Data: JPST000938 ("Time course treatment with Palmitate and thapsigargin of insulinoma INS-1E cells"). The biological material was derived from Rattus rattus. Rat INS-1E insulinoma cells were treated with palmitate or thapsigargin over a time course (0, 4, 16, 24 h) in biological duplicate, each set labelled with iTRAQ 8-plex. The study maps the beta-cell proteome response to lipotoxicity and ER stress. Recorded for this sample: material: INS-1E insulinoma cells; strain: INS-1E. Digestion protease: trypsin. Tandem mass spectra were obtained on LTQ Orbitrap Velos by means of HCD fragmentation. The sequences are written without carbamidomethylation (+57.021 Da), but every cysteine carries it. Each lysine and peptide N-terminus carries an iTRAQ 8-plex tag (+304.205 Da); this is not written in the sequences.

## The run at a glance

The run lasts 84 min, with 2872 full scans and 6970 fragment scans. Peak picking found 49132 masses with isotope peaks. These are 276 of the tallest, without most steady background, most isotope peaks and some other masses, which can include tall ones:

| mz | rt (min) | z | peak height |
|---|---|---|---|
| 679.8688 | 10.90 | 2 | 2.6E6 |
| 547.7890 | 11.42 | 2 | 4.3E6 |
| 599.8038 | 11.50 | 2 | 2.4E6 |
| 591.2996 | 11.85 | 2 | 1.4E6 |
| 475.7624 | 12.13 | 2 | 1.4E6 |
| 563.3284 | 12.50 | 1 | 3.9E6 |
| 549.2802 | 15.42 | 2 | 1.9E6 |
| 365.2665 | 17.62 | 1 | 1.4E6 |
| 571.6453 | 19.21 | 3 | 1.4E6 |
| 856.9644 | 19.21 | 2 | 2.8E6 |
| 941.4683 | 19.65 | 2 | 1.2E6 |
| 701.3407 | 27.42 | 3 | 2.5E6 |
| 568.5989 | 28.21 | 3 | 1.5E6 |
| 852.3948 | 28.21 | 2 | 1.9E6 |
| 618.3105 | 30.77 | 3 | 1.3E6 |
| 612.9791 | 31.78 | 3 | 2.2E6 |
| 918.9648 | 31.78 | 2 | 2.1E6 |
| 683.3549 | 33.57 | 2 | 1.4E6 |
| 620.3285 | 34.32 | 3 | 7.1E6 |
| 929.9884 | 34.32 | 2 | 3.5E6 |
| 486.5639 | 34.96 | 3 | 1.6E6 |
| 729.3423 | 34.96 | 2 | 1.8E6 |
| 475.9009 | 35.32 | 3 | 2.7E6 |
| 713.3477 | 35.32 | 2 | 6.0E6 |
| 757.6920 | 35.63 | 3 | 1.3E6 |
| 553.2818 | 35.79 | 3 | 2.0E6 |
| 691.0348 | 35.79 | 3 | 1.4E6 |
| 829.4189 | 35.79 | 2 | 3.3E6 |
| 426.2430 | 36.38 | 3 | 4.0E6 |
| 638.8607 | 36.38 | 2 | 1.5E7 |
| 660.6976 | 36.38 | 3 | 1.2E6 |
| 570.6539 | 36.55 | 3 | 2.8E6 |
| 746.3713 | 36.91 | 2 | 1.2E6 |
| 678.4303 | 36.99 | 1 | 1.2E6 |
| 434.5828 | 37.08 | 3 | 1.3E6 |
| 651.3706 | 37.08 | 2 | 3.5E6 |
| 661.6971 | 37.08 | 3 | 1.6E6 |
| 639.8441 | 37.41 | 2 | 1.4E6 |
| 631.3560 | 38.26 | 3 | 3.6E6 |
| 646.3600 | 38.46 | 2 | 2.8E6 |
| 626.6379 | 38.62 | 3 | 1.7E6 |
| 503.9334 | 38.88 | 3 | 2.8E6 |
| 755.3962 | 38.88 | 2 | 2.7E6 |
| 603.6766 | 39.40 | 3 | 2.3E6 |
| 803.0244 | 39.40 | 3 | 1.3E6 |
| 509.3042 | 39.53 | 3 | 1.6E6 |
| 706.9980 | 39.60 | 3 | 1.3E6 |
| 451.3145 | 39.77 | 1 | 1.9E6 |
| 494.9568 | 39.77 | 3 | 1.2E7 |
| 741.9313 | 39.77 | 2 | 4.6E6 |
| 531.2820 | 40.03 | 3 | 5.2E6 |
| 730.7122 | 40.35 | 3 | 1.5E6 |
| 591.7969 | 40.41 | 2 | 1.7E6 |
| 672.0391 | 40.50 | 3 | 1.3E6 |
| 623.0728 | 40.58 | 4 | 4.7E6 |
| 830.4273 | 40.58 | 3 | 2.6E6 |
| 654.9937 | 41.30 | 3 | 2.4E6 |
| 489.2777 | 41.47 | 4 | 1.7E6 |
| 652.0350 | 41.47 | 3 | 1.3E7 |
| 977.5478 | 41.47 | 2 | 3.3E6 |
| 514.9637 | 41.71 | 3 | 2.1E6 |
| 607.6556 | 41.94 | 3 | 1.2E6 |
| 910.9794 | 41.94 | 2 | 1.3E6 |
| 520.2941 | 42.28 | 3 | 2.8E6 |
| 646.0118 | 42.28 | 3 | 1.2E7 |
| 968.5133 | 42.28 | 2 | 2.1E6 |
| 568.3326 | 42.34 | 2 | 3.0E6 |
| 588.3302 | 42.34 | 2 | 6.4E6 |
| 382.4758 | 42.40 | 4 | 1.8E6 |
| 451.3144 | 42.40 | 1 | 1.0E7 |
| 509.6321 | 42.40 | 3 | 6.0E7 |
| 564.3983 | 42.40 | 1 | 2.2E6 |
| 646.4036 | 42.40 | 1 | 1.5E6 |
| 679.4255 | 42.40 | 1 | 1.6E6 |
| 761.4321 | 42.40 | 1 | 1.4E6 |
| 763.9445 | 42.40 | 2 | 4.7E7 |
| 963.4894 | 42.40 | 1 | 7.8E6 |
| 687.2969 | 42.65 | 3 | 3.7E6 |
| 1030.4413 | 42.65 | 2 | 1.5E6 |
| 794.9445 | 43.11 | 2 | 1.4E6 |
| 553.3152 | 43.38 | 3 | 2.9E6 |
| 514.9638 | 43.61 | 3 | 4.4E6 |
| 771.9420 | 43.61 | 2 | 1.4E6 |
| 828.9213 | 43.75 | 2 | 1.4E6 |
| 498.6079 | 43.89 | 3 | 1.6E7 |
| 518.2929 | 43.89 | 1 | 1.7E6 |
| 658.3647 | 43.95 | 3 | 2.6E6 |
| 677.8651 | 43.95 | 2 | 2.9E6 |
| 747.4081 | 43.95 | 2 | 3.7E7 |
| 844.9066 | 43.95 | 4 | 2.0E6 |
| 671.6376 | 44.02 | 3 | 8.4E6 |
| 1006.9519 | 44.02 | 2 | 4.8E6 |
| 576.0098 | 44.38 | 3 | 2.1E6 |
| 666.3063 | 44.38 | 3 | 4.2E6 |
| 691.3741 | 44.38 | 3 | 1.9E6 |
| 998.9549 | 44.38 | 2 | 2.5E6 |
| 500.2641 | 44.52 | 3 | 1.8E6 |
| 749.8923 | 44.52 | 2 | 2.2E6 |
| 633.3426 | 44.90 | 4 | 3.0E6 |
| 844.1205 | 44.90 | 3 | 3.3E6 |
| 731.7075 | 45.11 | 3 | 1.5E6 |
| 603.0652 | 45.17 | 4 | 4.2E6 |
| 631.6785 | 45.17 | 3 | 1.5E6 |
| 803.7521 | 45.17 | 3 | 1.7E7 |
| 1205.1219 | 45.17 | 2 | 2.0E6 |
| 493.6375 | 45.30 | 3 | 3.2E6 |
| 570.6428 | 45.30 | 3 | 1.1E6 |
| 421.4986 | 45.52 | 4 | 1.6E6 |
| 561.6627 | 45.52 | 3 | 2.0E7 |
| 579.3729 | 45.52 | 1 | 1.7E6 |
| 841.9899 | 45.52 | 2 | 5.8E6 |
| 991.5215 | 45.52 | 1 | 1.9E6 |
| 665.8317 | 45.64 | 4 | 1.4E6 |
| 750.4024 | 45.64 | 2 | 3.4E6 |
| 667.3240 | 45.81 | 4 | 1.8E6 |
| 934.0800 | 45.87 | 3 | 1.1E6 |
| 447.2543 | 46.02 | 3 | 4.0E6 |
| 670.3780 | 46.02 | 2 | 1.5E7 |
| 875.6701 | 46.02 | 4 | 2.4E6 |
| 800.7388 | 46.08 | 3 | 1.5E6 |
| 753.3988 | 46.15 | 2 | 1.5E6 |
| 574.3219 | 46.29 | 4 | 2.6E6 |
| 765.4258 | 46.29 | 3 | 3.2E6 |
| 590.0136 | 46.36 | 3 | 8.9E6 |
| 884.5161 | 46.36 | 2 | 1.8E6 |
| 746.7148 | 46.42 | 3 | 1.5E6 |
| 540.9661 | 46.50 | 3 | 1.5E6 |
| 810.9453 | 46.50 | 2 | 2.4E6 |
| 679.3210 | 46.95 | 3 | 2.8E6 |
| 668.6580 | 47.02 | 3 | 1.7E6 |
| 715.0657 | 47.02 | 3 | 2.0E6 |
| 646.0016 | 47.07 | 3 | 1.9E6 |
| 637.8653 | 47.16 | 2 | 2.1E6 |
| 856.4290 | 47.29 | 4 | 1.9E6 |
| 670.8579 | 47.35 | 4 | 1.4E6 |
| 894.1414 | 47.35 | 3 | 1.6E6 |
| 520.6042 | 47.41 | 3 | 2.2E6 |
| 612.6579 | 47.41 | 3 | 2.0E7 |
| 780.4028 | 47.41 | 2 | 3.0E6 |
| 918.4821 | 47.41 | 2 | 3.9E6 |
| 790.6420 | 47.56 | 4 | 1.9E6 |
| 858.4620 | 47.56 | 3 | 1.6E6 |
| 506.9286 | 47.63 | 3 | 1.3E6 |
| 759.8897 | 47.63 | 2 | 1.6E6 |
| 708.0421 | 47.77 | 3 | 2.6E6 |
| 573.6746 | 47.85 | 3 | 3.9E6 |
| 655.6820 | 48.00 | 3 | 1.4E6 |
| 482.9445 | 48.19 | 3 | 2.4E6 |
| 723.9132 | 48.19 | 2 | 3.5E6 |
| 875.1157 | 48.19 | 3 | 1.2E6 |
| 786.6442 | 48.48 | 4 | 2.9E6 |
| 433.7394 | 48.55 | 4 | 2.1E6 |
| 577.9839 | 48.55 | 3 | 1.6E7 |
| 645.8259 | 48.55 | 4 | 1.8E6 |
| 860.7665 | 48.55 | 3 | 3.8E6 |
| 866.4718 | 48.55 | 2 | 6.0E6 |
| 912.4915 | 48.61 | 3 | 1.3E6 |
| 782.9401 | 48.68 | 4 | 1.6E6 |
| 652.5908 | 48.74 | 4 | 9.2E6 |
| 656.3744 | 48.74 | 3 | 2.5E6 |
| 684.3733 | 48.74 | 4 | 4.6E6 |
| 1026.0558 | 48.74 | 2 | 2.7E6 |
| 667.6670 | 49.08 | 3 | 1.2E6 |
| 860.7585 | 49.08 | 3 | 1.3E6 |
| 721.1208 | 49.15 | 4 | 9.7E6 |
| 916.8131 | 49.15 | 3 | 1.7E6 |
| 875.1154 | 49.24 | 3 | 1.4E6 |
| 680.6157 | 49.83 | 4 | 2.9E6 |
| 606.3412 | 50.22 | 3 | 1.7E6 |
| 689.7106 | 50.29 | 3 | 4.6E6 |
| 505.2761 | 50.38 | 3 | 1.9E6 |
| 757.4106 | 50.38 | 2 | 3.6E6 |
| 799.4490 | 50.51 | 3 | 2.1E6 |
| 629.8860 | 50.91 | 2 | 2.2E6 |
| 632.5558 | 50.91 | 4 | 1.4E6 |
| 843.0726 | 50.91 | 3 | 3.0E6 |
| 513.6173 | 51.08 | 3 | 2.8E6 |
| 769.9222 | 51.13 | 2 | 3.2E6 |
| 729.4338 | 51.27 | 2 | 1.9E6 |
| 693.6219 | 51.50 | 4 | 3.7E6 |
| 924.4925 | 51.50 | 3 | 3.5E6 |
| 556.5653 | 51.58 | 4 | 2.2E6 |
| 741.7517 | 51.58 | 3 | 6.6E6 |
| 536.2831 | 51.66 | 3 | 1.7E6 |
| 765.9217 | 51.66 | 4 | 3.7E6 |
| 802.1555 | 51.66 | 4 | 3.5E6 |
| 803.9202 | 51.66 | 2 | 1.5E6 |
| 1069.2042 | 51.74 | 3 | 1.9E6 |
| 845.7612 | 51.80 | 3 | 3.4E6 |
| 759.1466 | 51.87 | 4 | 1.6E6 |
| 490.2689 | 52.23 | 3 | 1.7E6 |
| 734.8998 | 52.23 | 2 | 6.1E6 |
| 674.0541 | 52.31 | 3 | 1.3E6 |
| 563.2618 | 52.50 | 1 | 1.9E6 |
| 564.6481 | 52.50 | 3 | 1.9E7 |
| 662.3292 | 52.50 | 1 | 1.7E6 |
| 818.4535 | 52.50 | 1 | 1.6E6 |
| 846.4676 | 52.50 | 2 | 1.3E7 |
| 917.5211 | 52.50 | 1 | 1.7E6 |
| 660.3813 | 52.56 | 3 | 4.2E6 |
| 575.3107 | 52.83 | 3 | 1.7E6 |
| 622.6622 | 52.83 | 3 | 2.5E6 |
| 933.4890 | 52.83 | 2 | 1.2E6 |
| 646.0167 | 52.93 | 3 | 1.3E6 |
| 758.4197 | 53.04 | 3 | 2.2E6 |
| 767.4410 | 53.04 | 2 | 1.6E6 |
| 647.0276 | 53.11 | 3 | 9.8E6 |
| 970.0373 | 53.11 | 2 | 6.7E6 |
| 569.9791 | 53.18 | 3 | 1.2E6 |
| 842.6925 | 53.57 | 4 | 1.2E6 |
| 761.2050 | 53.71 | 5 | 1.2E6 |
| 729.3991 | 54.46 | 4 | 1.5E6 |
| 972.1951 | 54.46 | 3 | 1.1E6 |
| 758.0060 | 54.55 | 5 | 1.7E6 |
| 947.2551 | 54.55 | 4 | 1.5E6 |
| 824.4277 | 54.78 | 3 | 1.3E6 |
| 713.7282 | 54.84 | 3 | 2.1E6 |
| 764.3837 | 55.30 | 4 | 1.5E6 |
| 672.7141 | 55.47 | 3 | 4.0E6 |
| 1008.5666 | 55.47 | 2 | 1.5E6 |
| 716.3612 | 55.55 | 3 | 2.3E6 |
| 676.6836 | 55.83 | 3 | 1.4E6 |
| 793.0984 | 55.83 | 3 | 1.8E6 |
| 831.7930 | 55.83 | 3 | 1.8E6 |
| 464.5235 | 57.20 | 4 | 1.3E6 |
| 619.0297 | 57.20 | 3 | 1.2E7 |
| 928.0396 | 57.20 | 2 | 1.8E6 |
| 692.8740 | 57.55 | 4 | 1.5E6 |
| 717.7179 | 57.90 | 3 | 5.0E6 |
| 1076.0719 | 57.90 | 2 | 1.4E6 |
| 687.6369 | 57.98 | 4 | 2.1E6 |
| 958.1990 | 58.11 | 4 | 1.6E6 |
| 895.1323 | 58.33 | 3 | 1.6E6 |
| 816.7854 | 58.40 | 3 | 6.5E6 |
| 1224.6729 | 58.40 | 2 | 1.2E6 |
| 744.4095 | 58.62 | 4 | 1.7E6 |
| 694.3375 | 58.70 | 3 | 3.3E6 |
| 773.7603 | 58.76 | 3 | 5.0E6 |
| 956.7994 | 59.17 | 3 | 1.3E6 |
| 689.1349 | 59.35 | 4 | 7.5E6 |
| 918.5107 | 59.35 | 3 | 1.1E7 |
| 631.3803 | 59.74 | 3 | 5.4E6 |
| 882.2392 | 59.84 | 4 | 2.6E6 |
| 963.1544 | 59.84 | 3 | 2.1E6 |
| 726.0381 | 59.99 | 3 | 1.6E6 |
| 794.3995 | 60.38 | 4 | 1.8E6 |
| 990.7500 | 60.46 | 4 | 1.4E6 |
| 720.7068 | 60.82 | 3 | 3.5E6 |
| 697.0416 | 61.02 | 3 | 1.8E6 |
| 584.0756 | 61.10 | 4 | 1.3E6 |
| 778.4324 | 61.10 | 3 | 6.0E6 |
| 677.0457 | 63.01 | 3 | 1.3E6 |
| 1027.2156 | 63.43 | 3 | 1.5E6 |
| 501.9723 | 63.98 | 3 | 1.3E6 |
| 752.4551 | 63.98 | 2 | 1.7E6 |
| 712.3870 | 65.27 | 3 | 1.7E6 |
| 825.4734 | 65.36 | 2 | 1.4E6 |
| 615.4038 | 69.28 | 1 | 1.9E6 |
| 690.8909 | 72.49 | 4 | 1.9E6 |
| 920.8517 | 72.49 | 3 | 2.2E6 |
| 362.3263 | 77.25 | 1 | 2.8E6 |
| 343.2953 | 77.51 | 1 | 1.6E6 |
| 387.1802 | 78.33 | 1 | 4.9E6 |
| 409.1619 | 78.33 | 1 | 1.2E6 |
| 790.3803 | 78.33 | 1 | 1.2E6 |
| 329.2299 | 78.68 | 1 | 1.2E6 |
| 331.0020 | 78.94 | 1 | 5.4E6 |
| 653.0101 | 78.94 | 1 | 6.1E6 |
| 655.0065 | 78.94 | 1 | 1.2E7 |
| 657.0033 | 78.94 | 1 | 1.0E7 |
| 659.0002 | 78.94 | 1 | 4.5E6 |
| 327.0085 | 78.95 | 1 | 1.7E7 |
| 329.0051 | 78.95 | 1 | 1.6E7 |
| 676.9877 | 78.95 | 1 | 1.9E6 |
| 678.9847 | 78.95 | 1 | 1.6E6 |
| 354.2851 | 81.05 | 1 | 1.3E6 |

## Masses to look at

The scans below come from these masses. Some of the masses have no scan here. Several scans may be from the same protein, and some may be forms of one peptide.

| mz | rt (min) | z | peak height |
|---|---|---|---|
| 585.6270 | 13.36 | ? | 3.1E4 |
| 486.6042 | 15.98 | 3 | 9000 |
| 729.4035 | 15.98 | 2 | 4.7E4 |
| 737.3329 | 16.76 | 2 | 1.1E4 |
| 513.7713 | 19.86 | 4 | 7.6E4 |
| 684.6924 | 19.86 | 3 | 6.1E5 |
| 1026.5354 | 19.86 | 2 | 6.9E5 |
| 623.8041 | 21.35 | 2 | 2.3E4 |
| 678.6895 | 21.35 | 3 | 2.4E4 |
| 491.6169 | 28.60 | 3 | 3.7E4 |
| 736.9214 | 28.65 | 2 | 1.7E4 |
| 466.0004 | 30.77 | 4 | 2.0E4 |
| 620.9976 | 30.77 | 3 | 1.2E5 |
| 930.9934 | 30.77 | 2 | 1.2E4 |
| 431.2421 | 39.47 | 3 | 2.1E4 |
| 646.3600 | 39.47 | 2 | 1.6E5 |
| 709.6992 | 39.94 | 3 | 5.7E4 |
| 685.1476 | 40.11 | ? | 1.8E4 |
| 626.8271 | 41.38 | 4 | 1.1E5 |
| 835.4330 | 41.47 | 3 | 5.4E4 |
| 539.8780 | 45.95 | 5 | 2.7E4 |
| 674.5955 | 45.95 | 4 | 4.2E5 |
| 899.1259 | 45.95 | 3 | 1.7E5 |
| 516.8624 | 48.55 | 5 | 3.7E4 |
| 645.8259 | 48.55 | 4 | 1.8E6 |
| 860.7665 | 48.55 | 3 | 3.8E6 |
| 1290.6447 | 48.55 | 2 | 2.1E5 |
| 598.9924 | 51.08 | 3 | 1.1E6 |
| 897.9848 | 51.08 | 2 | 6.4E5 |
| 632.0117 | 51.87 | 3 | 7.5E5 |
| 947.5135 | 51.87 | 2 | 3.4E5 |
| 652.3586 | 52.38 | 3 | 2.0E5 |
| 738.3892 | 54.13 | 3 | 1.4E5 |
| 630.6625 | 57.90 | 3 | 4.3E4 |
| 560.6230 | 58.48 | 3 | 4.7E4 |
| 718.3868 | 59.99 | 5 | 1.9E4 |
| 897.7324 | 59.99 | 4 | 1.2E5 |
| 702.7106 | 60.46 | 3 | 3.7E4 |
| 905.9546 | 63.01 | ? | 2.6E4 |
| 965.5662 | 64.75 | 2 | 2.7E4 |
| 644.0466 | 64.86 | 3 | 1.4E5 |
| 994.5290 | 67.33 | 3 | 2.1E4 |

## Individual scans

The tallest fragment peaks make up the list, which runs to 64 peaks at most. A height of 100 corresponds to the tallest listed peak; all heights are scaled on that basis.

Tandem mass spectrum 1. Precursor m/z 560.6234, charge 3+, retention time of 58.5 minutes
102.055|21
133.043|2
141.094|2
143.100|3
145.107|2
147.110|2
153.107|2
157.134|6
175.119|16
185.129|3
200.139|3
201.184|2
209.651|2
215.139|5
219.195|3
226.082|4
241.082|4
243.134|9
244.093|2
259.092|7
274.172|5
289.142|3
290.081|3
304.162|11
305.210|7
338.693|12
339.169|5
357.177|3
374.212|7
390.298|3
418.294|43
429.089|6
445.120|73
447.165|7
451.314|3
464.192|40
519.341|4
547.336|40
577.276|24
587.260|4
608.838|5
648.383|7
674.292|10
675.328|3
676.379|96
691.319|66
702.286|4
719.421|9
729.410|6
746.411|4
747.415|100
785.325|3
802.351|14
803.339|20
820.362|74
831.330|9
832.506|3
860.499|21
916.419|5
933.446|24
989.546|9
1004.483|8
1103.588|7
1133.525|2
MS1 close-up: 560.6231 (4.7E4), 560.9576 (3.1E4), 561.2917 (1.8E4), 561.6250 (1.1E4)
Top hit: LEEALENLCER
Certainty: 0.99
What each peak is: Imm-E 102.055, Imm-C(cam) 133.043, internal AL-CO 157.134, y1 175.119, internal AL 185.129, internal LE-CO 215.139, internal EN-H2O 226.082, internal EE-H2O 241.082, internal LE 243.134, internal EN 244.093, internal EE 259.092, y4^2 289.142, internal CE 290.081, y2 304.162, cleaved tag 305.210, internal LEN-H2O 339.169, internal LEN 357.177, a1 390.298, b1 418.294, y3-NH3 447.165, y3 464.192, a2 519.341, b2 547.336, y4 577.276, a3 648.383, y5-NH3 674.292, b3 676.379, y5 691.319, a4 719.421, b4-H2O 729.410, b4 747.415, y6-H2O 802.351, y6-NH3 803.339, y6 820.362, a5 832.506, b5 860.499, y7-NH3 916.419, y7 933.446, b6 989.546, y8 1004.483, b7 1103.588, y9 1133.525

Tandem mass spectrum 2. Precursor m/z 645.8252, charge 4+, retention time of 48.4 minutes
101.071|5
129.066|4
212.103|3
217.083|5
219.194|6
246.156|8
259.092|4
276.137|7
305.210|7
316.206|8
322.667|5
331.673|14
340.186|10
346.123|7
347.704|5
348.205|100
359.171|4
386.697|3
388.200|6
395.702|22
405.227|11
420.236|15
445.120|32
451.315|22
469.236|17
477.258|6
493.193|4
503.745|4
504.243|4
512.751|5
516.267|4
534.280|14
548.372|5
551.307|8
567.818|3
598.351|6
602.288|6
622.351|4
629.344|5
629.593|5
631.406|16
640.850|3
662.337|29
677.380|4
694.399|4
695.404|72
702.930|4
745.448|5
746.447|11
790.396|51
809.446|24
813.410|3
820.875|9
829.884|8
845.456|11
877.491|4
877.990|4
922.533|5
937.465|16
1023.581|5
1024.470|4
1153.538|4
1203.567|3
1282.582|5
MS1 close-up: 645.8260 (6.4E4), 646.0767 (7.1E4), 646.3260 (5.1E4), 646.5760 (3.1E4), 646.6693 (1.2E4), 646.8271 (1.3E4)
Top hit: DGGQQFSEEFQTLNPM[+15.9949]K
Certainty: 0.99
What each peak is: Imm-Q 101.071, internal NP 212.103, internal SE 217.083, internal EE 259.092, internal QF 276.137, cleaved tag 305.210, y3-CH4SO^2 316.206, internal SEE 346.123, y3^2 348.205, y4^2 405.227, b1 420.236, y1 451.315, b2 477.258, internal FSEE 493.193, b3-H2O 516.267, b3 534.280, y2 598.351, y3-CH4SO 631.406, y8-H2O^2 640.850, b4 662.337, y3 695.404, y4-CH4SO 745.448, b5 790.396, y4 809.446, y11-H2O^2 813.410, y5 922.533, b6 937.465, y6 1023.581, b8 1153.538, b9 1282.582

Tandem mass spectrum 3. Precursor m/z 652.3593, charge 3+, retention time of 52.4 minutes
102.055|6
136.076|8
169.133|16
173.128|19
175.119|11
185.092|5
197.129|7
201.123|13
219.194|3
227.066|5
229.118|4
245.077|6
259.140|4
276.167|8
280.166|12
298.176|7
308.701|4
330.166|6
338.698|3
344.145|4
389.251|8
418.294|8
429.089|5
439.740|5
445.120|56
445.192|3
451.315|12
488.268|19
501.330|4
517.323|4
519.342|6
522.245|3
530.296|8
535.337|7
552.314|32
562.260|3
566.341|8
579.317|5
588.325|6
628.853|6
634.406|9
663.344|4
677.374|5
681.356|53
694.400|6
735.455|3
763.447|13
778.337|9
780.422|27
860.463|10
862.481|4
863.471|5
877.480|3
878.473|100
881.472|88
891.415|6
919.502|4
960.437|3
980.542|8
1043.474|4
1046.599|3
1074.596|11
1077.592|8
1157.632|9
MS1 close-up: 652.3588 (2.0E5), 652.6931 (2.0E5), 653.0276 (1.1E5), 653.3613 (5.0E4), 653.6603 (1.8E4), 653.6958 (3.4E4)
Top hit: not identified

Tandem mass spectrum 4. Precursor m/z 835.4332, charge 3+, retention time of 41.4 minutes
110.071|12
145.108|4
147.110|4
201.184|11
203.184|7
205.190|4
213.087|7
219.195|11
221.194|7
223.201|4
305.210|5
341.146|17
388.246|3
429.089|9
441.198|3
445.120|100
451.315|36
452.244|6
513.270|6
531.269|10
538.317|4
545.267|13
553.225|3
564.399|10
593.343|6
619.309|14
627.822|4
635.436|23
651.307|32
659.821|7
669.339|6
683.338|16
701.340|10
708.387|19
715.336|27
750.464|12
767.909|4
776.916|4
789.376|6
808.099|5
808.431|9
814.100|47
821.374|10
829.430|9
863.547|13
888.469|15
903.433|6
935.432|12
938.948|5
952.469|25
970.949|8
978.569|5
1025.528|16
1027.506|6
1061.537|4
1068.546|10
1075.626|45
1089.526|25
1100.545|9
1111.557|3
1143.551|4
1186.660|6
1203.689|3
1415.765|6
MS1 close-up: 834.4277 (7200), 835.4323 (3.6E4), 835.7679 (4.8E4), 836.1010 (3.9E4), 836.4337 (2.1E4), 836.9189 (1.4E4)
Top hit: M[+15.9949]NGTLDHPDQPDLDAIK
Certainty: 0.99
What each peak is: Imm-H 110.071, internal PD 213.087, cleaved tag 305.210, internal PDQ 341.146, internal PDLD 441.198, y1 451.315, b1 452.244, y7^2 538.317, b7^2 545.267, internal PDQPD 553.225, y2 564.399, y8-H2O^2 593.343, y3 635.436, b9^2 651.307, y10^2 708.387, b10^2 715.336, y4 750.464, y11-H2O^2 767.909, y11^2 776.916, prec-CH4SO^3 814.100, b12^2 821.374, prec-H2O^3 829.430, y5 863.547, b6-CH4SO 888.469, b14^2 935.432, b6 952.469, b15^2 970.949, y6 978.569, b7-CH4SO 1025.528, a7 1061.537, y7 1075.626, b7 1089.526, y8-NH3 1186.660, y8 1203.689, y10 1415.765

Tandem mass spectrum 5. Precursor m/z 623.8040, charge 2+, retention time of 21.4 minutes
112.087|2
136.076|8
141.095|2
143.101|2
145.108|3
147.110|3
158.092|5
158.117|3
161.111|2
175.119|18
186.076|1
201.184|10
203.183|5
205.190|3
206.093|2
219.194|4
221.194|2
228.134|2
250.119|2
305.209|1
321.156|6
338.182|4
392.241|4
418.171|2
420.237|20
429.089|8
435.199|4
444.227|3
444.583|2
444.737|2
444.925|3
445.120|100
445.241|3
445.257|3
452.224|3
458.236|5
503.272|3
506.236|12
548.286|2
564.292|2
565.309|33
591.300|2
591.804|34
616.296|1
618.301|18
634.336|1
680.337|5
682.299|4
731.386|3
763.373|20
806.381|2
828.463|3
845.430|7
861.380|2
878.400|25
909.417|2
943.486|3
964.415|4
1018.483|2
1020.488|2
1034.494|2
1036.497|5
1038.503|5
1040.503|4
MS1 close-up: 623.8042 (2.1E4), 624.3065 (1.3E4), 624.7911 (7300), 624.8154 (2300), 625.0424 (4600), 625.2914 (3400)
Top hit: DM[+15.9949]DLNYR
Certainty: 0.95
What each peak is: Imm-R-NH3 112.087, Imm-Y 136.076, y1-NH3 158.092, y1 175.119, cleaved tag 305.209, y2-NH3 321.156, y2 338.182, a1 392.241, b1 420.237, y3-NH3 435.199, y3 452.224, b2-CH4SO 503.272, y4-NH3 548.286, y4 565.309, prec-CH4SO^2 591.804, b3-CH4SO 618.301, y5 680.337, b3 682.299, b4-CH4SO 731.386, y6-CH4SO 763.373, b5-CH4SO 845.430, b5 909.417

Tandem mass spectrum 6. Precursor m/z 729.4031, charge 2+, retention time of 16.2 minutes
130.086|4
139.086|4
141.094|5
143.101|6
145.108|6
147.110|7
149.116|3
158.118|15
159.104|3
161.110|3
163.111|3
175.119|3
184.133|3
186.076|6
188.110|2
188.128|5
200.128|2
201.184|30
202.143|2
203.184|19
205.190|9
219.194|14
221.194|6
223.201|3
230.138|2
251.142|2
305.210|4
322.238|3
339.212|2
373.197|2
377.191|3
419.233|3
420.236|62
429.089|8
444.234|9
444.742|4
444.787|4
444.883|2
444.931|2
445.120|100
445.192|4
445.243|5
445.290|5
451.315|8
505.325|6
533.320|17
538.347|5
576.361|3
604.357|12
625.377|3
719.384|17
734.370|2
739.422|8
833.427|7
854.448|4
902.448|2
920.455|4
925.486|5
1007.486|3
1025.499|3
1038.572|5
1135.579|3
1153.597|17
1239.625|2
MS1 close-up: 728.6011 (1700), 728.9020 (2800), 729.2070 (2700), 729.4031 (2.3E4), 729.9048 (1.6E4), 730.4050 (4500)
Top hit: DLAN[+0.9840]NSSK
Certainty: 0.99
What each peak is: cleaved tag 305.210, b1 420.236, y1 451.315, a2 505.325, b2 533.320, y2 538.347, a3 576.361, b3 604.357, y3 625.377, b4 719.384, y4 739.422, b5 833.427, y5 854.448, b6-H2O 902.448, b6 920.455, y6 925.486, b7 1007.486, y7 1038.572

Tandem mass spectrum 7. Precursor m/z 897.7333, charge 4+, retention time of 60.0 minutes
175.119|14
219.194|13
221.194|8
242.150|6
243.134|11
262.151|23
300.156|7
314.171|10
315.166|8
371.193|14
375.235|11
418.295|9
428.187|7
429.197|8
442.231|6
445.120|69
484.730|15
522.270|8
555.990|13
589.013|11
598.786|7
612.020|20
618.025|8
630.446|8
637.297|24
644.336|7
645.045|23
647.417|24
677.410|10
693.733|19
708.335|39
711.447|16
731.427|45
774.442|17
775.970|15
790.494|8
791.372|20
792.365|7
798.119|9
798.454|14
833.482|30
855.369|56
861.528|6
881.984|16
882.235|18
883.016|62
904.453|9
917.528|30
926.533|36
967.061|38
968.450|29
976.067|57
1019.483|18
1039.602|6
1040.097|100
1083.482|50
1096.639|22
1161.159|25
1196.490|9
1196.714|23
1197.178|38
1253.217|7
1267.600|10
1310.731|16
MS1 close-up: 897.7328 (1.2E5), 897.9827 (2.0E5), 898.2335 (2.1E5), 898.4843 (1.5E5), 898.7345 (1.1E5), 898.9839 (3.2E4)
Top hit: LTSAIAKQEDVSVQLEALDIM[+15.9949]ADM[+15.9949]LSR
Certainty: 0.99
What each peak is: y1 175.119, internal QL 242.150, internal LE 243.134, y2 262.151, internal ALD 300.156, internal LEA 314.171, internal SVQ 315.166, internal QLE 371.193, y3 375.235, b1 418.295, y7^2 428.187, internal EALD 429.197, internal QLEA 442.231, y8^2 484.730, y4 522.270, y10^2 598.786, y5 637.297, y6-CH4SO 644.336, b7^2 647.417, b4 677.410, y6 708.335, b8^2 711.447, b9^2 775.970, b5 790.494, y7-CH4SO 791.372, y7-CH4SO 13C 792.365, b10^2 833.482, y7 855.369, b6 861.528, b11^2 883.016, y8-CH4SO 904.453, b12-H2O^2 917.528, b12^2 926.533, b13-H2O^2 967.061, y8 968.450, b13^2 976.067, y18^2 1019.483, b14^2 1040.097, y9 1083.482, b15^2 1096.639, b16^2 1161.159, b18^2 1253.217, y11 1267.600, b19^2 1310.731

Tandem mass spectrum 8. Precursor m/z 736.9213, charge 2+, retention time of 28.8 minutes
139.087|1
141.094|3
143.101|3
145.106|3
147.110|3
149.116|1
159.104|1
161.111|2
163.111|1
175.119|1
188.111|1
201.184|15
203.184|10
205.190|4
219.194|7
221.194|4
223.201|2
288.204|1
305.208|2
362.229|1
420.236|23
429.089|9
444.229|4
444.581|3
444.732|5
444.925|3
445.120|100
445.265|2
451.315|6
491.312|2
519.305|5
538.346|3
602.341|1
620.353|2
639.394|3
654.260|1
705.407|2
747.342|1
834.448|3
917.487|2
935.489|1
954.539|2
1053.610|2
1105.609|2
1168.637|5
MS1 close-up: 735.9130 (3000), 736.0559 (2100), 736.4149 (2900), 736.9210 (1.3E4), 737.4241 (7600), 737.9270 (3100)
Top hit: DVTDVTSK
Certainty: 0.99
What each peak is: cleaved tag 305.208, b1 420.236, y1 451.315, a2 491.312, b2 519.305, y2 538.346, b3-H2O 602.341, b3 620.353, y3 639.394, b5 834.448, b6-H2O 917.487, b6 935.489, y6 954.539, y7 1053.610

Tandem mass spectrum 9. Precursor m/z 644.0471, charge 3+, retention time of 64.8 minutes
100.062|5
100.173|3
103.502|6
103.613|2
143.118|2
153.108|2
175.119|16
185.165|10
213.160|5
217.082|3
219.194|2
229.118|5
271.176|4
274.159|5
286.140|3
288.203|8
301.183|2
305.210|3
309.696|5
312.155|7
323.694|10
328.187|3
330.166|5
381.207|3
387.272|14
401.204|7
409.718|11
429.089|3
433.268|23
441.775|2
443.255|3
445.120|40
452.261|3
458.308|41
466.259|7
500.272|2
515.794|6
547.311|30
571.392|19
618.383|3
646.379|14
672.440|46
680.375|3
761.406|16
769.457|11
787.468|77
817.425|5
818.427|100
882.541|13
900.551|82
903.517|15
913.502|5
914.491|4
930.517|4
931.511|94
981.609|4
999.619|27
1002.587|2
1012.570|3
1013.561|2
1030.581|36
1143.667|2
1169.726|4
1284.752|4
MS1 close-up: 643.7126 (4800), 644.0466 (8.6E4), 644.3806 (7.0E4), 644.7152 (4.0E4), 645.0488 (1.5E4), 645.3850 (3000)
Top hit: QNVDGLVLDTLAVIR
Certainty: 0.99
What each peak is: y1 175.119, internal LV-CO 185.165, internal LV 213.160, internal DT 217.082, internal LD 229.118, y2-NH3 271.176, internal DGL 286.140, y2 288.203, cleaved tag 305.210, internal LDT-H2O 312.155, internal VLD 328.187, internal LDT 330.166, y3 387.272, internal DTLA 401.204, b1 433.268, y8-H2O^2 441.775, internal LDTL 443.255, y4 458.308, b2 547.311, y5 571.392, a3 618.383, b3 646.379, y6 672.440, b4 761.406, y7-H2O 769.457, y7 787.468, b5 818.427, y8-H2O 882.541, y8 900.551, a6 903.517, b6-H2O 913.502, b6-NH3 914.491, b6 931.511, y9-H2O 981.609, y9 999.619, a7 1002.587, b7-H2O 1012.570, b7-NH3 1013.561, b7 1030.581, b8 1143.667, y11 1169.726, y12 1284.752

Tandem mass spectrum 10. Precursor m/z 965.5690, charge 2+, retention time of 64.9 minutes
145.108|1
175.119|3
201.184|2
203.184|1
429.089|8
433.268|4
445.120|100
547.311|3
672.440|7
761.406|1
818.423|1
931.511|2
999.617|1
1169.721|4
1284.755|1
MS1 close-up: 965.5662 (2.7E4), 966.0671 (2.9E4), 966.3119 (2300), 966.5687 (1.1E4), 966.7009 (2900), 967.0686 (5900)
Same neutral mass as scan 9, in a different charge state and at about the same time. Recurring here: scan 9's b4, b5, b6, y1, y6, y9, y11 and y12.
Top hit: QNVDGLVLDTLAVIR
Certainty: 0.99
What each peak is: y1 175.119, b1 433.268, b2 547.311, y6 672.440, b4 761.406, b5 818.423, b6 931.511, y9 999.617, y11 1169.721, y12 1284.755

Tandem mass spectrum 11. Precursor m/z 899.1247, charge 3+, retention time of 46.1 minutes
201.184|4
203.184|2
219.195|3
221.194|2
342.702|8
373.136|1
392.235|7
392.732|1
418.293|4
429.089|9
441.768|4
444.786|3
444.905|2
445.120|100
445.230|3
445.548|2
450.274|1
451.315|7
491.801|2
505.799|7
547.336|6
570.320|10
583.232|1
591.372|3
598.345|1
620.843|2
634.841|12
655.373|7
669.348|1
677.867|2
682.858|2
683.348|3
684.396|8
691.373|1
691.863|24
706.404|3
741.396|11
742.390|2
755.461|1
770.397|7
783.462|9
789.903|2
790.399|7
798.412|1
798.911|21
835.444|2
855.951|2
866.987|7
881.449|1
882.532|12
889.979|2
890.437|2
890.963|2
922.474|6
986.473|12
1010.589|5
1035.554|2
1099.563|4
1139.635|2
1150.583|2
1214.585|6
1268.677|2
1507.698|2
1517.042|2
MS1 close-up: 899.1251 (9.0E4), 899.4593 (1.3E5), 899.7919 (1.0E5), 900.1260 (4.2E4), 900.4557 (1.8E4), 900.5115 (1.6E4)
Top hit: LEHVVQEENVDISEDGM[+15.9949]K
Certainty: 0.99
What each peak is: b3^2 342.702, internal EEN 373.136, b4^2 392.235, b4^2 13C 392.732, b1 418.293, b5^2 441.768, y1 451.315, b6^2 505.799, b2 547.336, b7^2 570.320, y3-CH4SO 591.372, y2 598.345, b8^2 634.841, y3 655.373, b9-H2O^2 682.858, b9-NH3^2 683.348, b3 684.396, b9^2 691.863, y4-CH4SO 706.404, b10^2 741.396, a4 755.461, y4 770.397, b4 783.462, b11-H2O^2 789.903, b11-NH3^2 790.399, b11^2 798.911, y5-CH4SO 835.444, b5 882.532, y6-CH4SO 922.474, y6 986.473, b6 1010.589, y7-CH4SO 1035.554, y7 1099.563, b7 1139.635, y8-CH4SO 1150.583, y8 1214.585, b8 1268.677

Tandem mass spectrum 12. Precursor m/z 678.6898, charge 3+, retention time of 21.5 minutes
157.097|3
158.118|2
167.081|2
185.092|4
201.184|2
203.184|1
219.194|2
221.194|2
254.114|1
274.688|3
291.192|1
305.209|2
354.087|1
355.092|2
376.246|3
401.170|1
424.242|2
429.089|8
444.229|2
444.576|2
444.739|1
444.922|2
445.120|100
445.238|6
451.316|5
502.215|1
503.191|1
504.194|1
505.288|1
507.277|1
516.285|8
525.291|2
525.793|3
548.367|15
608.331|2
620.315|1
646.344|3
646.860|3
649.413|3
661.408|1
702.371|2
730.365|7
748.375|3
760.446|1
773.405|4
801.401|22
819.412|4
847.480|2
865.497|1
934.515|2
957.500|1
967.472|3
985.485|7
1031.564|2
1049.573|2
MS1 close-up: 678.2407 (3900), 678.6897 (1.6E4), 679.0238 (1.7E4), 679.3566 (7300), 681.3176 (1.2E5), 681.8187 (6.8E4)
Top hit: unknown

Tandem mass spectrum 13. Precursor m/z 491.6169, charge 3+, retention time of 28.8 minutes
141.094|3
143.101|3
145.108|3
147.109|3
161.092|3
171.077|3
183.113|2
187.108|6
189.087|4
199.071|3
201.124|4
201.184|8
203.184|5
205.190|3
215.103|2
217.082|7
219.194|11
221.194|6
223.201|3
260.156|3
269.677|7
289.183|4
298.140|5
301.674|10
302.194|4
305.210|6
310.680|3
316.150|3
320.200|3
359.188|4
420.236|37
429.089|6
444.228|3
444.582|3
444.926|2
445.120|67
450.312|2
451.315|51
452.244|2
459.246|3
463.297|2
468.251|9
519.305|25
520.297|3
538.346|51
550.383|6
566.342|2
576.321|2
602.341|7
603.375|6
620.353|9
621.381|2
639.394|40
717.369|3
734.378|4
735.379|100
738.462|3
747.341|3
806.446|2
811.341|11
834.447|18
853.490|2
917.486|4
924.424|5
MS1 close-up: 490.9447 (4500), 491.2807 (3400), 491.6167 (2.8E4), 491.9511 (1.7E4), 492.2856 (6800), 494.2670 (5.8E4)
Same neutral mass as scan 8, in a different charge state and at about the same time. Recurring here: scan 8's b1, b2, b3, b5, y1, y2 and y3.
Top hit: DVTDVTSK
Certainty: 0.99
What each peak is: internal TS-CO 161.092, internal TS-H2O 171.077, internal VT-H2O 183.113, internal DV-CO 187.108, internal TS 189.087, internal TD-H2O 199.071, internal VT 201.124, internal DV 215.103, internal TD 217.082, y2^2 269.677, internal VTD-H2O 298.140, cleaved tag 305.210, internal VTD 316.150, y3^2 320.200, b1 420.236, y1 451.315, b2 519.305, y2 538.346, b3-H2O 602.341, b3 620.353, y3-H2O 621.381, y3 639.394, b4-H2O 717.369, b4 735.379, y4 738.462, a5 806.446, b5 834.447, y5 853.490, b6-H2O 917.486

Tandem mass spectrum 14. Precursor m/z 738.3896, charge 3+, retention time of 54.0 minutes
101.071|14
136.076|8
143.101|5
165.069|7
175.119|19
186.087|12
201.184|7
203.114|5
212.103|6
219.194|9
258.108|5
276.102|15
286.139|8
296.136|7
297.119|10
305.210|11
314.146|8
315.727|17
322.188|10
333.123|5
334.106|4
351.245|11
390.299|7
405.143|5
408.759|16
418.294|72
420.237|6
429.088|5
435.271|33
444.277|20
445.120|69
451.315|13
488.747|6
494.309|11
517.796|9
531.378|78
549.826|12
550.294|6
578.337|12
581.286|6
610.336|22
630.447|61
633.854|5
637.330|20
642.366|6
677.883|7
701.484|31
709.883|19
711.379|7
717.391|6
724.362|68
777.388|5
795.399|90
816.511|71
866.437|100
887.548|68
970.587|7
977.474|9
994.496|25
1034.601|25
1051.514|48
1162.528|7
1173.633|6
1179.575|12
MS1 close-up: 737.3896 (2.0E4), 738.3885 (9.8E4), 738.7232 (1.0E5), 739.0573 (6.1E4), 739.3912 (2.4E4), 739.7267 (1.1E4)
Top hit: IIVADAM[+15.9949]QGQAASSDLFR
Certainty: 0.99
What each peak is: Imm-Q 101.071, y1 175.119, internal QG 186.087, internal ADA 258.108, internal M[+15.9949]Q 276.102, internal VAD 286.139, cleaved tag 305.210, internal QGQ 314.146, y2 322.188, internal M[+15.9949]QG 333.123, internal DAM[+15.9949] 334.106, a1 390.299, internal ADAM[+15.9949] 405.143, b1 418.294, y3 435.271, y9-H2O^2 488.747, b2 531.378, y4 550.294, y11-H2O^2 581.286, b3 630.447, y5 637.330, b4 701.484, y6 724.362, y7-H2O 777.388, y7 795.399, b5 816.511, y8 866.437, b6 887.548, b7-CH4SO 970.587, y9-NH3 977.474, y9 994.496, y10 1051.514, y11 1179.575

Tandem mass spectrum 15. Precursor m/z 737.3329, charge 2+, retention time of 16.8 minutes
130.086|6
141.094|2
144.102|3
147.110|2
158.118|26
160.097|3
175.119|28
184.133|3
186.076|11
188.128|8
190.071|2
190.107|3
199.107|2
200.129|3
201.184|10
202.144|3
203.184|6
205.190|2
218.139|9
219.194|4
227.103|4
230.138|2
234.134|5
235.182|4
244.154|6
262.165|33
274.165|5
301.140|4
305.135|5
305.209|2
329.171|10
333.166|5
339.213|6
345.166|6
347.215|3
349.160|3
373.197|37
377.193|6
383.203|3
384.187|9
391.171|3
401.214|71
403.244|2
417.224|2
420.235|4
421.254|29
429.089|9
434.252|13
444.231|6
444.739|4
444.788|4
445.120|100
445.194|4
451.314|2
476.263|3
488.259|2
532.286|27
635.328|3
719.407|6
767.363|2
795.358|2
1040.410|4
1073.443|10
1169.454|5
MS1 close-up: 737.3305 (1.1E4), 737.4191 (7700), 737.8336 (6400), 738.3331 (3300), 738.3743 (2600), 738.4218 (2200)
Top hit: ESNCYDPER
Certainty: 0.99
What each peak is: y1 175.119, cleaved tag 305.209, y3-H2O 383.203, y3-NH3 384.187, y3 401.214, b1 434.252, b3 635.328, a4 767.363, b4 795.358, y8 1040.410, b6 1073.443

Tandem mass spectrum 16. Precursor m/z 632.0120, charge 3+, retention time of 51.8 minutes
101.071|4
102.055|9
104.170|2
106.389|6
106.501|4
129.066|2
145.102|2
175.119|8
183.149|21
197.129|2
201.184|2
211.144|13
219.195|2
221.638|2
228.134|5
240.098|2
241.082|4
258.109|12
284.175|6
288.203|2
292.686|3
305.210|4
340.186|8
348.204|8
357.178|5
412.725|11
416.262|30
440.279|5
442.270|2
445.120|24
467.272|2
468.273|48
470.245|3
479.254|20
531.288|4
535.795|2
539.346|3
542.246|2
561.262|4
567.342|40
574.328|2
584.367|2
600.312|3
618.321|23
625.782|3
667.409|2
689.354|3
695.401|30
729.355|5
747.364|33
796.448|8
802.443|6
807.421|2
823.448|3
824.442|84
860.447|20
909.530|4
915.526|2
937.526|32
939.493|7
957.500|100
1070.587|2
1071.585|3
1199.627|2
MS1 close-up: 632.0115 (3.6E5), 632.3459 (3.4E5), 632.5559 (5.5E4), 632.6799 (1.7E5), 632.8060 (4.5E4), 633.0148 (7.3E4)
Top hit: YVQELPLESDGALR
Certainty: 0.99
What each peak is: Imm-Q 101.071, Imm-E 102.055, internal GA 129.066, y1 175.119, internal LP-CO 183.149, internal LP 211.144, internal VQ 228.134, internal QE-H2O 240.098, internal QE 258.109, y2 288.203, cleaved tag 305.210, internal ELP 340.186, internal VQE 357.178, y4 416.262, a1 440.279, b1 468.273, y9-H2O^2 470.245, y9^2 479.254, y5 531.288, y10^2 535.795, a2 539.346, internal PLESD 542.246, b2 567.342, y11^2 600.312, y6 618.321, a3 667.409, b3 695.401, y7-H2O 729.355, y7 747.364, a4 796.448, b4-NH3 807.421, b4 824.442, y8 860.447, a5 909.530, b5 937.526, y9-H2O 939.493, y9 957.500, y10 1070.587, y10 13C 1071.585, y11 1199.627
Probably mixed in: HADGSFSDEM[+15.9949]NTILDNLATR (4+), giving y5 574.328, y6 689.354, y7 802.443, y8 915.526

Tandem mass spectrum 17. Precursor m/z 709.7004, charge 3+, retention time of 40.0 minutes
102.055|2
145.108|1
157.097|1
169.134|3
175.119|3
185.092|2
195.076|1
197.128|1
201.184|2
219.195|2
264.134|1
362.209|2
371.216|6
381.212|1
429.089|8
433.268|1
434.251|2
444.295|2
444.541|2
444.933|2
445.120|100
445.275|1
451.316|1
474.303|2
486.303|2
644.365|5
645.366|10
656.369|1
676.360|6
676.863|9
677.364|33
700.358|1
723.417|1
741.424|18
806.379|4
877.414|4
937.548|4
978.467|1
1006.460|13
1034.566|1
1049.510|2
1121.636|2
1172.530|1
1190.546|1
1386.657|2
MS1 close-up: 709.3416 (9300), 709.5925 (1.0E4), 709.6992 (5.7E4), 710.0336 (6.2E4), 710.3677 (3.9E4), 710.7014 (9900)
Top hit: ENEEAEPSPVPGTPTLR
Certainty: 0.99
What each peak is: Imm-E 102.055, y1 175.119, y7-H2O^2 362.209, y7^2 371.216, internal PSPV 381.212, b1 434.251, y4 486.303, y6 644.365, y7-H2O 723.417, y7 741.424, b4 806.379, b5 877.414, y9 937.548, a6 978.467, b6 1006.460, y11 1121.636, b8-H2O 1172.530, b8 1190.546, b10 1386.657

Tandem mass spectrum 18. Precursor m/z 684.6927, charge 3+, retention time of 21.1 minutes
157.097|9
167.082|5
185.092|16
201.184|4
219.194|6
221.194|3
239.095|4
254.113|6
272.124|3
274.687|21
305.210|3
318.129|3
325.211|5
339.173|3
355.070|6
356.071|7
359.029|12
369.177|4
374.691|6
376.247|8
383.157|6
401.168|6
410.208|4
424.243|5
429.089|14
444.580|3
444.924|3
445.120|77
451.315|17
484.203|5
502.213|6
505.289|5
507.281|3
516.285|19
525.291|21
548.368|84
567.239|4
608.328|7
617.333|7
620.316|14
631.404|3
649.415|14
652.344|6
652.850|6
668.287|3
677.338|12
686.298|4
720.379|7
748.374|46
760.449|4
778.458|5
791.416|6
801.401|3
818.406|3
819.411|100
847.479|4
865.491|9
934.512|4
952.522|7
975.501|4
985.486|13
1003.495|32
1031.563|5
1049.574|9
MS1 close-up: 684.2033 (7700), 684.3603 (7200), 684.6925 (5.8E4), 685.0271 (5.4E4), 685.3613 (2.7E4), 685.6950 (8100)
Top hit: AEDGAAPSPSSETPK
Certainty: 0.99
What each peak is: internal PS-CO 157.097, internal PS-H2O 167.082, internal PS 185.092, internal SPS-H2O 254.113, internal SPS 272.124, y2^2 274.687, cleaved tag 305.210, internal SET 318.129, y3^2 325.211, internal PSPS 369.177, b1 376.247, internal PSSE 401.168, y5-H2O^2 424.243, y1 451.315, internal PSSET 502.213, b2 505.289, y7-H2O^2 516.285, y7^2 525.291, y2 548.368, y9-H2O^2 608.328, y9^2 617.333, b3 620.316, y3-H2O 631.404, y3 649.415, y10^2 652.850, b4 677.338, a5 720.379, b5 748.374, y4-H2O 760.449, y4 778.458, a6 791.416, b6-H2O 801.401, b6 819.411, y5-H2O 847.479, y5 865.491, y6-H2O 934.512, y6 952.522, a8 975.501, b8-H2O 985.486, b8 1003.495, y7-H2O 1031.563, y7 1049.574

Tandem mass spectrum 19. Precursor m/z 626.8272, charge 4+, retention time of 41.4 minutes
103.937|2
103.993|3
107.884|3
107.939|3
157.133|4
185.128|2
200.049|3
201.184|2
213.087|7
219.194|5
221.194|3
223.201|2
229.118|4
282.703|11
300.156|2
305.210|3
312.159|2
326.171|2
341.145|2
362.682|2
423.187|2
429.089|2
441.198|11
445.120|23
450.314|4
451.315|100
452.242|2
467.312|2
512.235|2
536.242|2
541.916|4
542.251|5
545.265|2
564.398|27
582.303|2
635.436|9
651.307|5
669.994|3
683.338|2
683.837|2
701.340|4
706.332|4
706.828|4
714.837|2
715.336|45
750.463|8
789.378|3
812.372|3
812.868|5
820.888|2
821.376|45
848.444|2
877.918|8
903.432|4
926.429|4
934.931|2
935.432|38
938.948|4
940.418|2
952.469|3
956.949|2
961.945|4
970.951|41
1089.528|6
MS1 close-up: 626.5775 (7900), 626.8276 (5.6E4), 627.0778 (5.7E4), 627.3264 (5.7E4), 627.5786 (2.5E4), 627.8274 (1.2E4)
Same neutral mass as scan 4, in a different charge state and at about the same time. The peaks in common include that scan's b10^2, b12^2, b14^2, b15^2, y1, y2, y3 and y4.
Top hit: M[+15.9949]NGTLDHPDQPDLDAIK
Certainty: 0.99
What each peak is: internal AI-CO 157.133, internal AI 185.128, internal PD 213.087, internal LD 229.118, y2^2 282.703, internal LDA 300.156, cleaved tag 305.210, internal PDL 326.171, internal PDQ 341.145, internal PDLD 441.198, y1 451.315, b1 452.242, internal PDLDA 512.235, b7^2 545.265, y2 564.398, y3 635.436, b9^2 651.307, b10-NH3^2 706.828, b10^2 715.336, y4 750.463, b12-H2O^2 812.372, b12-NH3^2 812.868, b12^2 821.376, b13^2 877.918, b14-H2O^2 926.429, b14^2 935.432, b6 952.469, b15-H2O^2 961.945, b15^2 970.951, b7 1089.528

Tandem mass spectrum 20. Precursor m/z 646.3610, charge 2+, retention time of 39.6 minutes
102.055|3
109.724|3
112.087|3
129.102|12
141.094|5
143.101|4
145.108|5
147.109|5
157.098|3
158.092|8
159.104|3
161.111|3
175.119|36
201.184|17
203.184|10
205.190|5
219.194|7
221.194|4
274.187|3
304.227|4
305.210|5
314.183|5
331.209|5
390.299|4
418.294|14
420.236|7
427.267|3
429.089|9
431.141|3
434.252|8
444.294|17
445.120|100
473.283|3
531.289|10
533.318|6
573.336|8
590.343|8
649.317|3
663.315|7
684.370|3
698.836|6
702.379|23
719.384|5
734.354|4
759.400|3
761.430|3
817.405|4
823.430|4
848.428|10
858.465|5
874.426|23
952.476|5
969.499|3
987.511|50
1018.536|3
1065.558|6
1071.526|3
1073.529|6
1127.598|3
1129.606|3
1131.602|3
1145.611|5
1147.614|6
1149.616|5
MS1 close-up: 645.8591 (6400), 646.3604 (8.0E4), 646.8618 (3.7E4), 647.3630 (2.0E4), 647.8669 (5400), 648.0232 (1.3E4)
Top hit: LGDEEIGVR
Certainty: 0.99
What each peak is: Imm-E 102.055, Imm-R-NH3 112.087, y1-NH3 158.092, y1 175.119, y2 274.187, cleaved tag 305.210, y3-NH3 314.183, y3 331.209, a1 390.299, b1 418.294, y4-NH3 427.267, internal GDEE 431.141, y4 444.294, y5 573.336, b3 590.343, y6-H2O 684.370, y6 702.379, b4 719.384, y7 817.405, b5 848.428, y8 874.426, b7 1018.536

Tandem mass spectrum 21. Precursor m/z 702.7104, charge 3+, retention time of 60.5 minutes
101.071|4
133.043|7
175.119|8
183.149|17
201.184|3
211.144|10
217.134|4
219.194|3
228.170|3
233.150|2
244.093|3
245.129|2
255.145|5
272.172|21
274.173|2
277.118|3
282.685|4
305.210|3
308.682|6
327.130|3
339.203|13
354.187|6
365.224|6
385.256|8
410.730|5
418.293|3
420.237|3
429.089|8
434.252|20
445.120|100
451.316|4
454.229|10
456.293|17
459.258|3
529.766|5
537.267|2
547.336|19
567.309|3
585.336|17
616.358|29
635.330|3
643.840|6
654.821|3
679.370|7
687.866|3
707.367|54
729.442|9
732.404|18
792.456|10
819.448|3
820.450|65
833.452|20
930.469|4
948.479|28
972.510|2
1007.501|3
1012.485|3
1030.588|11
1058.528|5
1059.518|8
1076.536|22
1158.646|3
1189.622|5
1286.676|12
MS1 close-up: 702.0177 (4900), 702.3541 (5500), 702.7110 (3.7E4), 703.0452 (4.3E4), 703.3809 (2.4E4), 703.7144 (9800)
Top hit: ELCLPLQDTFEALPR
Certainty: 0.99
What each peak is: Imm-Q 101.071, Imm-C(cam) 133.043, y1 175.119, internal LP-CO 183.149, internal LP 211.144, internal QD 244.093, y2-NH3 255.145, y2 272.172, internal FE 277.118, cleaved tag 305.210, internal PLQ 339.203, y3 385.256, b1 434.252, internal PLQD 454.229, y4 456.293, y9-H2O^2 529.766, b2 547.336, y5 585.336, y11-NH3^2 635.330, y11^2 643.840, a3 679.370, b3 707.367, y6 732.404, a4 792.456, b4 820.450, y7 833.452, y8-H2O 930.469, y8 948.479, b6 1030.588, y9-H2O 1058.528, y9-NH3 1059.518, y9 1076.536, b7 1158.646, y10 1189.622, y11 1286.676

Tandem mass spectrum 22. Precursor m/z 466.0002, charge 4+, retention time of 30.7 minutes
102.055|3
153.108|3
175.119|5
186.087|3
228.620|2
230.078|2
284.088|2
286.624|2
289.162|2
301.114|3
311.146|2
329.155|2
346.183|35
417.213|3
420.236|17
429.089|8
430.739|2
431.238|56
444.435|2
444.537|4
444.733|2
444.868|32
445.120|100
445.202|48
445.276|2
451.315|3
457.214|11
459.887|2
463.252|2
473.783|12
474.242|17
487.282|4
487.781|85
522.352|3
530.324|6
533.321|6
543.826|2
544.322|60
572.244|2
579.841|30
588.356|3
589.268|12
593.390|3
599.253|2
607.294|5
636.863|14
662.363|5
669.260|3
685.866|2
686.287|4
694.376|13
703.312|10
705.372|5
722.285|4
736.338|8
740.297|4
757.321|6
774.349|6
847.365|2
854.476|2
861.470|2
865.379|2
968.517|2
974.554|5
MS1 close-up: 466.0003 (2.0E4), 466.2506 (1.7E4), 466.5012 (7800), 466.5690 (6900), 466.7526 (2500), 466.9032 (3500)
Top hit: N[+0.9840]GRVEIIANDQGNR
Certainty: 0.99
What each peak is: Imm-E 102.055, y1 175.119, internal AN 186.087, internal ND 230.078, y5-NH3^2 286.624, y2 289.162, internal AND 301.114, y3-NH3 329.155, y3 346.183, b1 420.236, b5^2 431.238, y4-NH3 457.214, y4 474.242, b6^2 487.781, b7^2 544.322, y5-NH3 572.244, b8^2 579.841, y5 589.268, b9^2 636.863, b10-NH3^2 685.866, y6-NH3 686.287, b10^2 694.376, y6 703.312, y7-NH3 757.321, y7 774.349, b5 861.470, b6 974.554

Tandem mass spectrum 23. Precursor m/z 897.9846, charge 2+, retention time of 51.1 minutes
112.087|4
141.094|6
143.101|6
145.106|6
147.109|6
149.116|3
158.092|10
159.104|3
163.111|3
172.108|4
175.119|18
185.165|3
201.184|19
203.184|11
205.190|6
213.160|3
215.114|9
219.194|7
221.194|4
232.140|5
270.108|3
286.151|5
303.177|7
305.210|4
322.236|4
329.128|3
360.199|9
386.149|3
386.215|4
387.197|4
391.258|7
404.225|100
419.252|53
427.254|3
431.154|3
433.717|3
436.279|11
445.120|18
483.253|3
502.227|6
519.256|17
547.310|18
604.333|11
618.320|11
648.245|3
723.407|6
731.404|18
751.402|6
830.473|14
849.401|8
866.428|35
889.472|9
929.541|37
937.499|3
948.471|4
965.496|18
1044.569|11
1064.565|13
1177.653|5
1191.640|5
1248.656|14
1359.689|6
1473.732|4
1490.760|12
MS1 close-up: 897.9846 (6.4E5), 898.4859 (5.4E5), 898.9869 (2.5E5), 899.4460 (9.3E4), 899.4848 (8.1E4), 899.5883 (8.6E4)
Top hit: NQGFDVVLVDTAGR
Certainty: 0.99
What each peak is: Imm-R-NH3 112.087, y1-NH3 158.092, y1 175.119, internal VL-CO 185.165, internal VL 213.160, y2-NH3 215.114, y2 232.140, y3-NH3 286.151, y3 303.177, cleaved tag 305.210, y4-H2O 386.215, y4-NH3 387.197, a1 391.258, y4 404.225, b1 419.252, internal DVVL 427.254, y5-NH3 502.227, y5 519.256, b2 547.310, b3 604.333, y6 618.320, a4 723.407, y7 731.404, b4 751.402, y8 830.473, b5-NH3 849.401, b5 866.428, prec-NH3^2 889.472, y9 929.541, a6 937.499, b6-NH3 948.471, b6 965.496, y10 1044.569, b7 1064.565, b8 1177.653, y11 1191.640, y12 1248.656, y13-NH3 1359.689

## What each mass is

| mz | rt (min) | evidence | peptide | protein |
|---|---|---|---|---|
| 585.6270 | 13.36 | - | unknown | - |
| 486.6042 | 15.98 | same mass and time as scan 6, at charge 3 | DLAN[+0.9840]NSSK | Hadha |
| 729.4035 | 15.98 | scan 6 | DLAN[+0.9840]NSSK | Hadha |
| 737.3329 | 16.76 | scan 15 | ESNCYDPER | Cltc |
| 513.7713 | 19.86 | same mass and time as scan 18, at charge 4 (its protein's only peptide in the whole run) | AEDGAAPSPSSETPK | Marcks (rests on one peptide) |
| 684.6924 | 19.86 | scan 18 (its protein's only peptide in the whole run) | AEDGAAPSPSSETPK | Marcks (rests on one peptide) |
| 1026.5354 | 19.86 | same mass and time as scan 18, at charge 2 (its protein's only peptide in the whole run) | AEDGAAPSPSSETPK | Marcks (rests on one peptide) |
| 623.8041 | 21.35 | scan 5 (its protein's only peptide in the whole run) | DM[+15.9949]DLNYR | Btbd9 (rests on one peptide) |
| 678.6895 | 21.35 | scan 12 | unknown | - |
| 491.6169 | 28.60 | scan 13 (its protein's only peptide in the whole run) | DVTDVTSK | Helb (rests on one peptide) |
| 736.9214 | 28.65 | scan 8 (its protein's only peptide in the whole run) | DVTDVTSK | Helb (rests on one peptide) |
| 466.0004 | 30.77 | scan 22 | N[+0.9840]GRVEIIANDQGNR | Hspa5 |
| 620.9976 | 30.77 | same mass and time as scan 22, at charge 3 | N[+0.9840]GRVEIIANDQGNR | Hspa5 |
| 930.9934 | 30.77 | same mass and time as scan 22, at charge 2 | N[+0.9840]GRVEIIANDQGNR | Hspa5 |
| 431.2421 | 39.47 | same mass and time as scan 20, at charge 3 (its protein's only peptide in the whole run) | LGDEEIGVR | Ccdc149 (rests on one peptide) |
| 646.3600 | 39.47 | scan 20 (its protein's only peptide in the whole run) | LGDEEIGVR | Ccdc149 (rests on one peptide) |
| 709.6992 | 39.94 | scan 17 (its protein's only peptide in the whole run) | ENEEAEPSPVPGTPTLR | Abcc4 (rests on one peptide) |
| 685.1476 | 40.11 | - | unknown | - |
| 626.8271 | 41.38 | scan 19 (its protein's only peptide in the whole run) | M[+15.9949]NGTLDHPDQPDLDAIK | Celf1 (rests on one peptide) |
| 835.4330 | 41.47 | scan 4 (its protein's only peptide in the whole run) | M[+15.9949]NGTLDHPDQPDLDAIK | Celf1 (rests on one peptide) |
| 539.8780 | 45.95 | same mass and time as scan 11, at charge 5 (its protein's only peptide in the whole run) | LEHVVQEENVDISEDGM[+15.9949]K | Rfc5 (rests on one peptide) |
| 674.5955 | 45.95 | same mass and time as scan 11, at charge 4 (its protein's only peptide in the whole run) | LEHVVQEENVDISEDGM[+15.9949]K | Rfc5 (rests on one peptide) |
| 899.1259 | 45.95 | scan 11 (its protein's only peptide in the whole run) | LEHVVQEENVDISEDGM[+15.9949]K | Rfc5 (rests on one peptide) |
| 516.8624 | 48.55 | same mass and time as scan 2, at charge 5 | DGGQQFSEEFQTLNPM[+15.9949]K | Gstz1 |
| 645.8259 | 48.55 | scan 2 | DGGQQFSEEFQTLNPM[+15.9949]K | Gstz1 |
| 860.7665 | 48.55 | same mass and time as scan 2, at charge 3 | DGGQQFSEEFQTLNPM[+15.9949]K | Gstz1 |
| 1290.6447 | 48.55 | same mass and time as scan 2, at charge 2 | DGGQQFSEEFQTLNPM[+15.9949]K | Gstz1 |
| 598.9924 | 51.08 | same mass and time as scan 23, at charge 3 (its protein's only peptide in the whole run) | NQGFDVVLVDTAGR | Srpra (rests on one peptide) |
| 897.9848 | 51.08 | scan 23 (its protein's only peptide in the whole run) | NQGFDVVLVDTAGR | Srpra (rests on one peptide) |
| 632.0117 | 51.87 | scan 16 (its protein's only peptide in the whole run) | YVQELPLESDGALR | Vwa5a (rests on one peptide) |
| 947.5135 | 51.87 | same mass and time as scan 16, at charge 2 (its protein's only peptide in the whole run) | YVQELPLESDGALR | Vwa5a (rests on one peptide) |
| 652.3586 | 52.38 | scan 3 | unknown | - |
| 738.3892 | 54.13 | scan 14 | IIVADAM[+15.9949]QGQAASSDLFR | Rnf213 |
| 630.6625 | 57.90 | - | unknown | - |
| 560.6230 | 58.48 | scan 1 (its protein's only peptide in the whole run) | LEEALENLCER | Cnpy4 (rests on one peptide) |
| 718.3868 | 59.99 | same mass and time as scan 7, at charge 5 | LTSAIAKQEDVSVQLEALDIM[+15.9949]ADM[+15.9949]LSR | Cand1 |
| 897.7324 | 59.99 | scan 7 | LTSAIAKQEDVSVQLEALDIM[+15.9949]ADM[+15.9949]LSR | Cand1 |
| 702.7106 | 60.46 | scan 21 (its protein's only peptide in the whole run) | ELCLPLQDTFEALPR | Cnst (rests on one peptide) |
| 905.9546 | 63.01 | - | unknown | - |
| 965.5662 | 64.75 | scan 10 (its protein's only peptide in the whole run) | QNVDGLVLDTLAVIR | Rspry1 (rests on one peptide) |
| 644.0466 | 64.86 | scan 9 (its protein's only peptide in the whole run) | QNVDGLVLDTLAVIR | Rspry1 (rests on one peptide) |
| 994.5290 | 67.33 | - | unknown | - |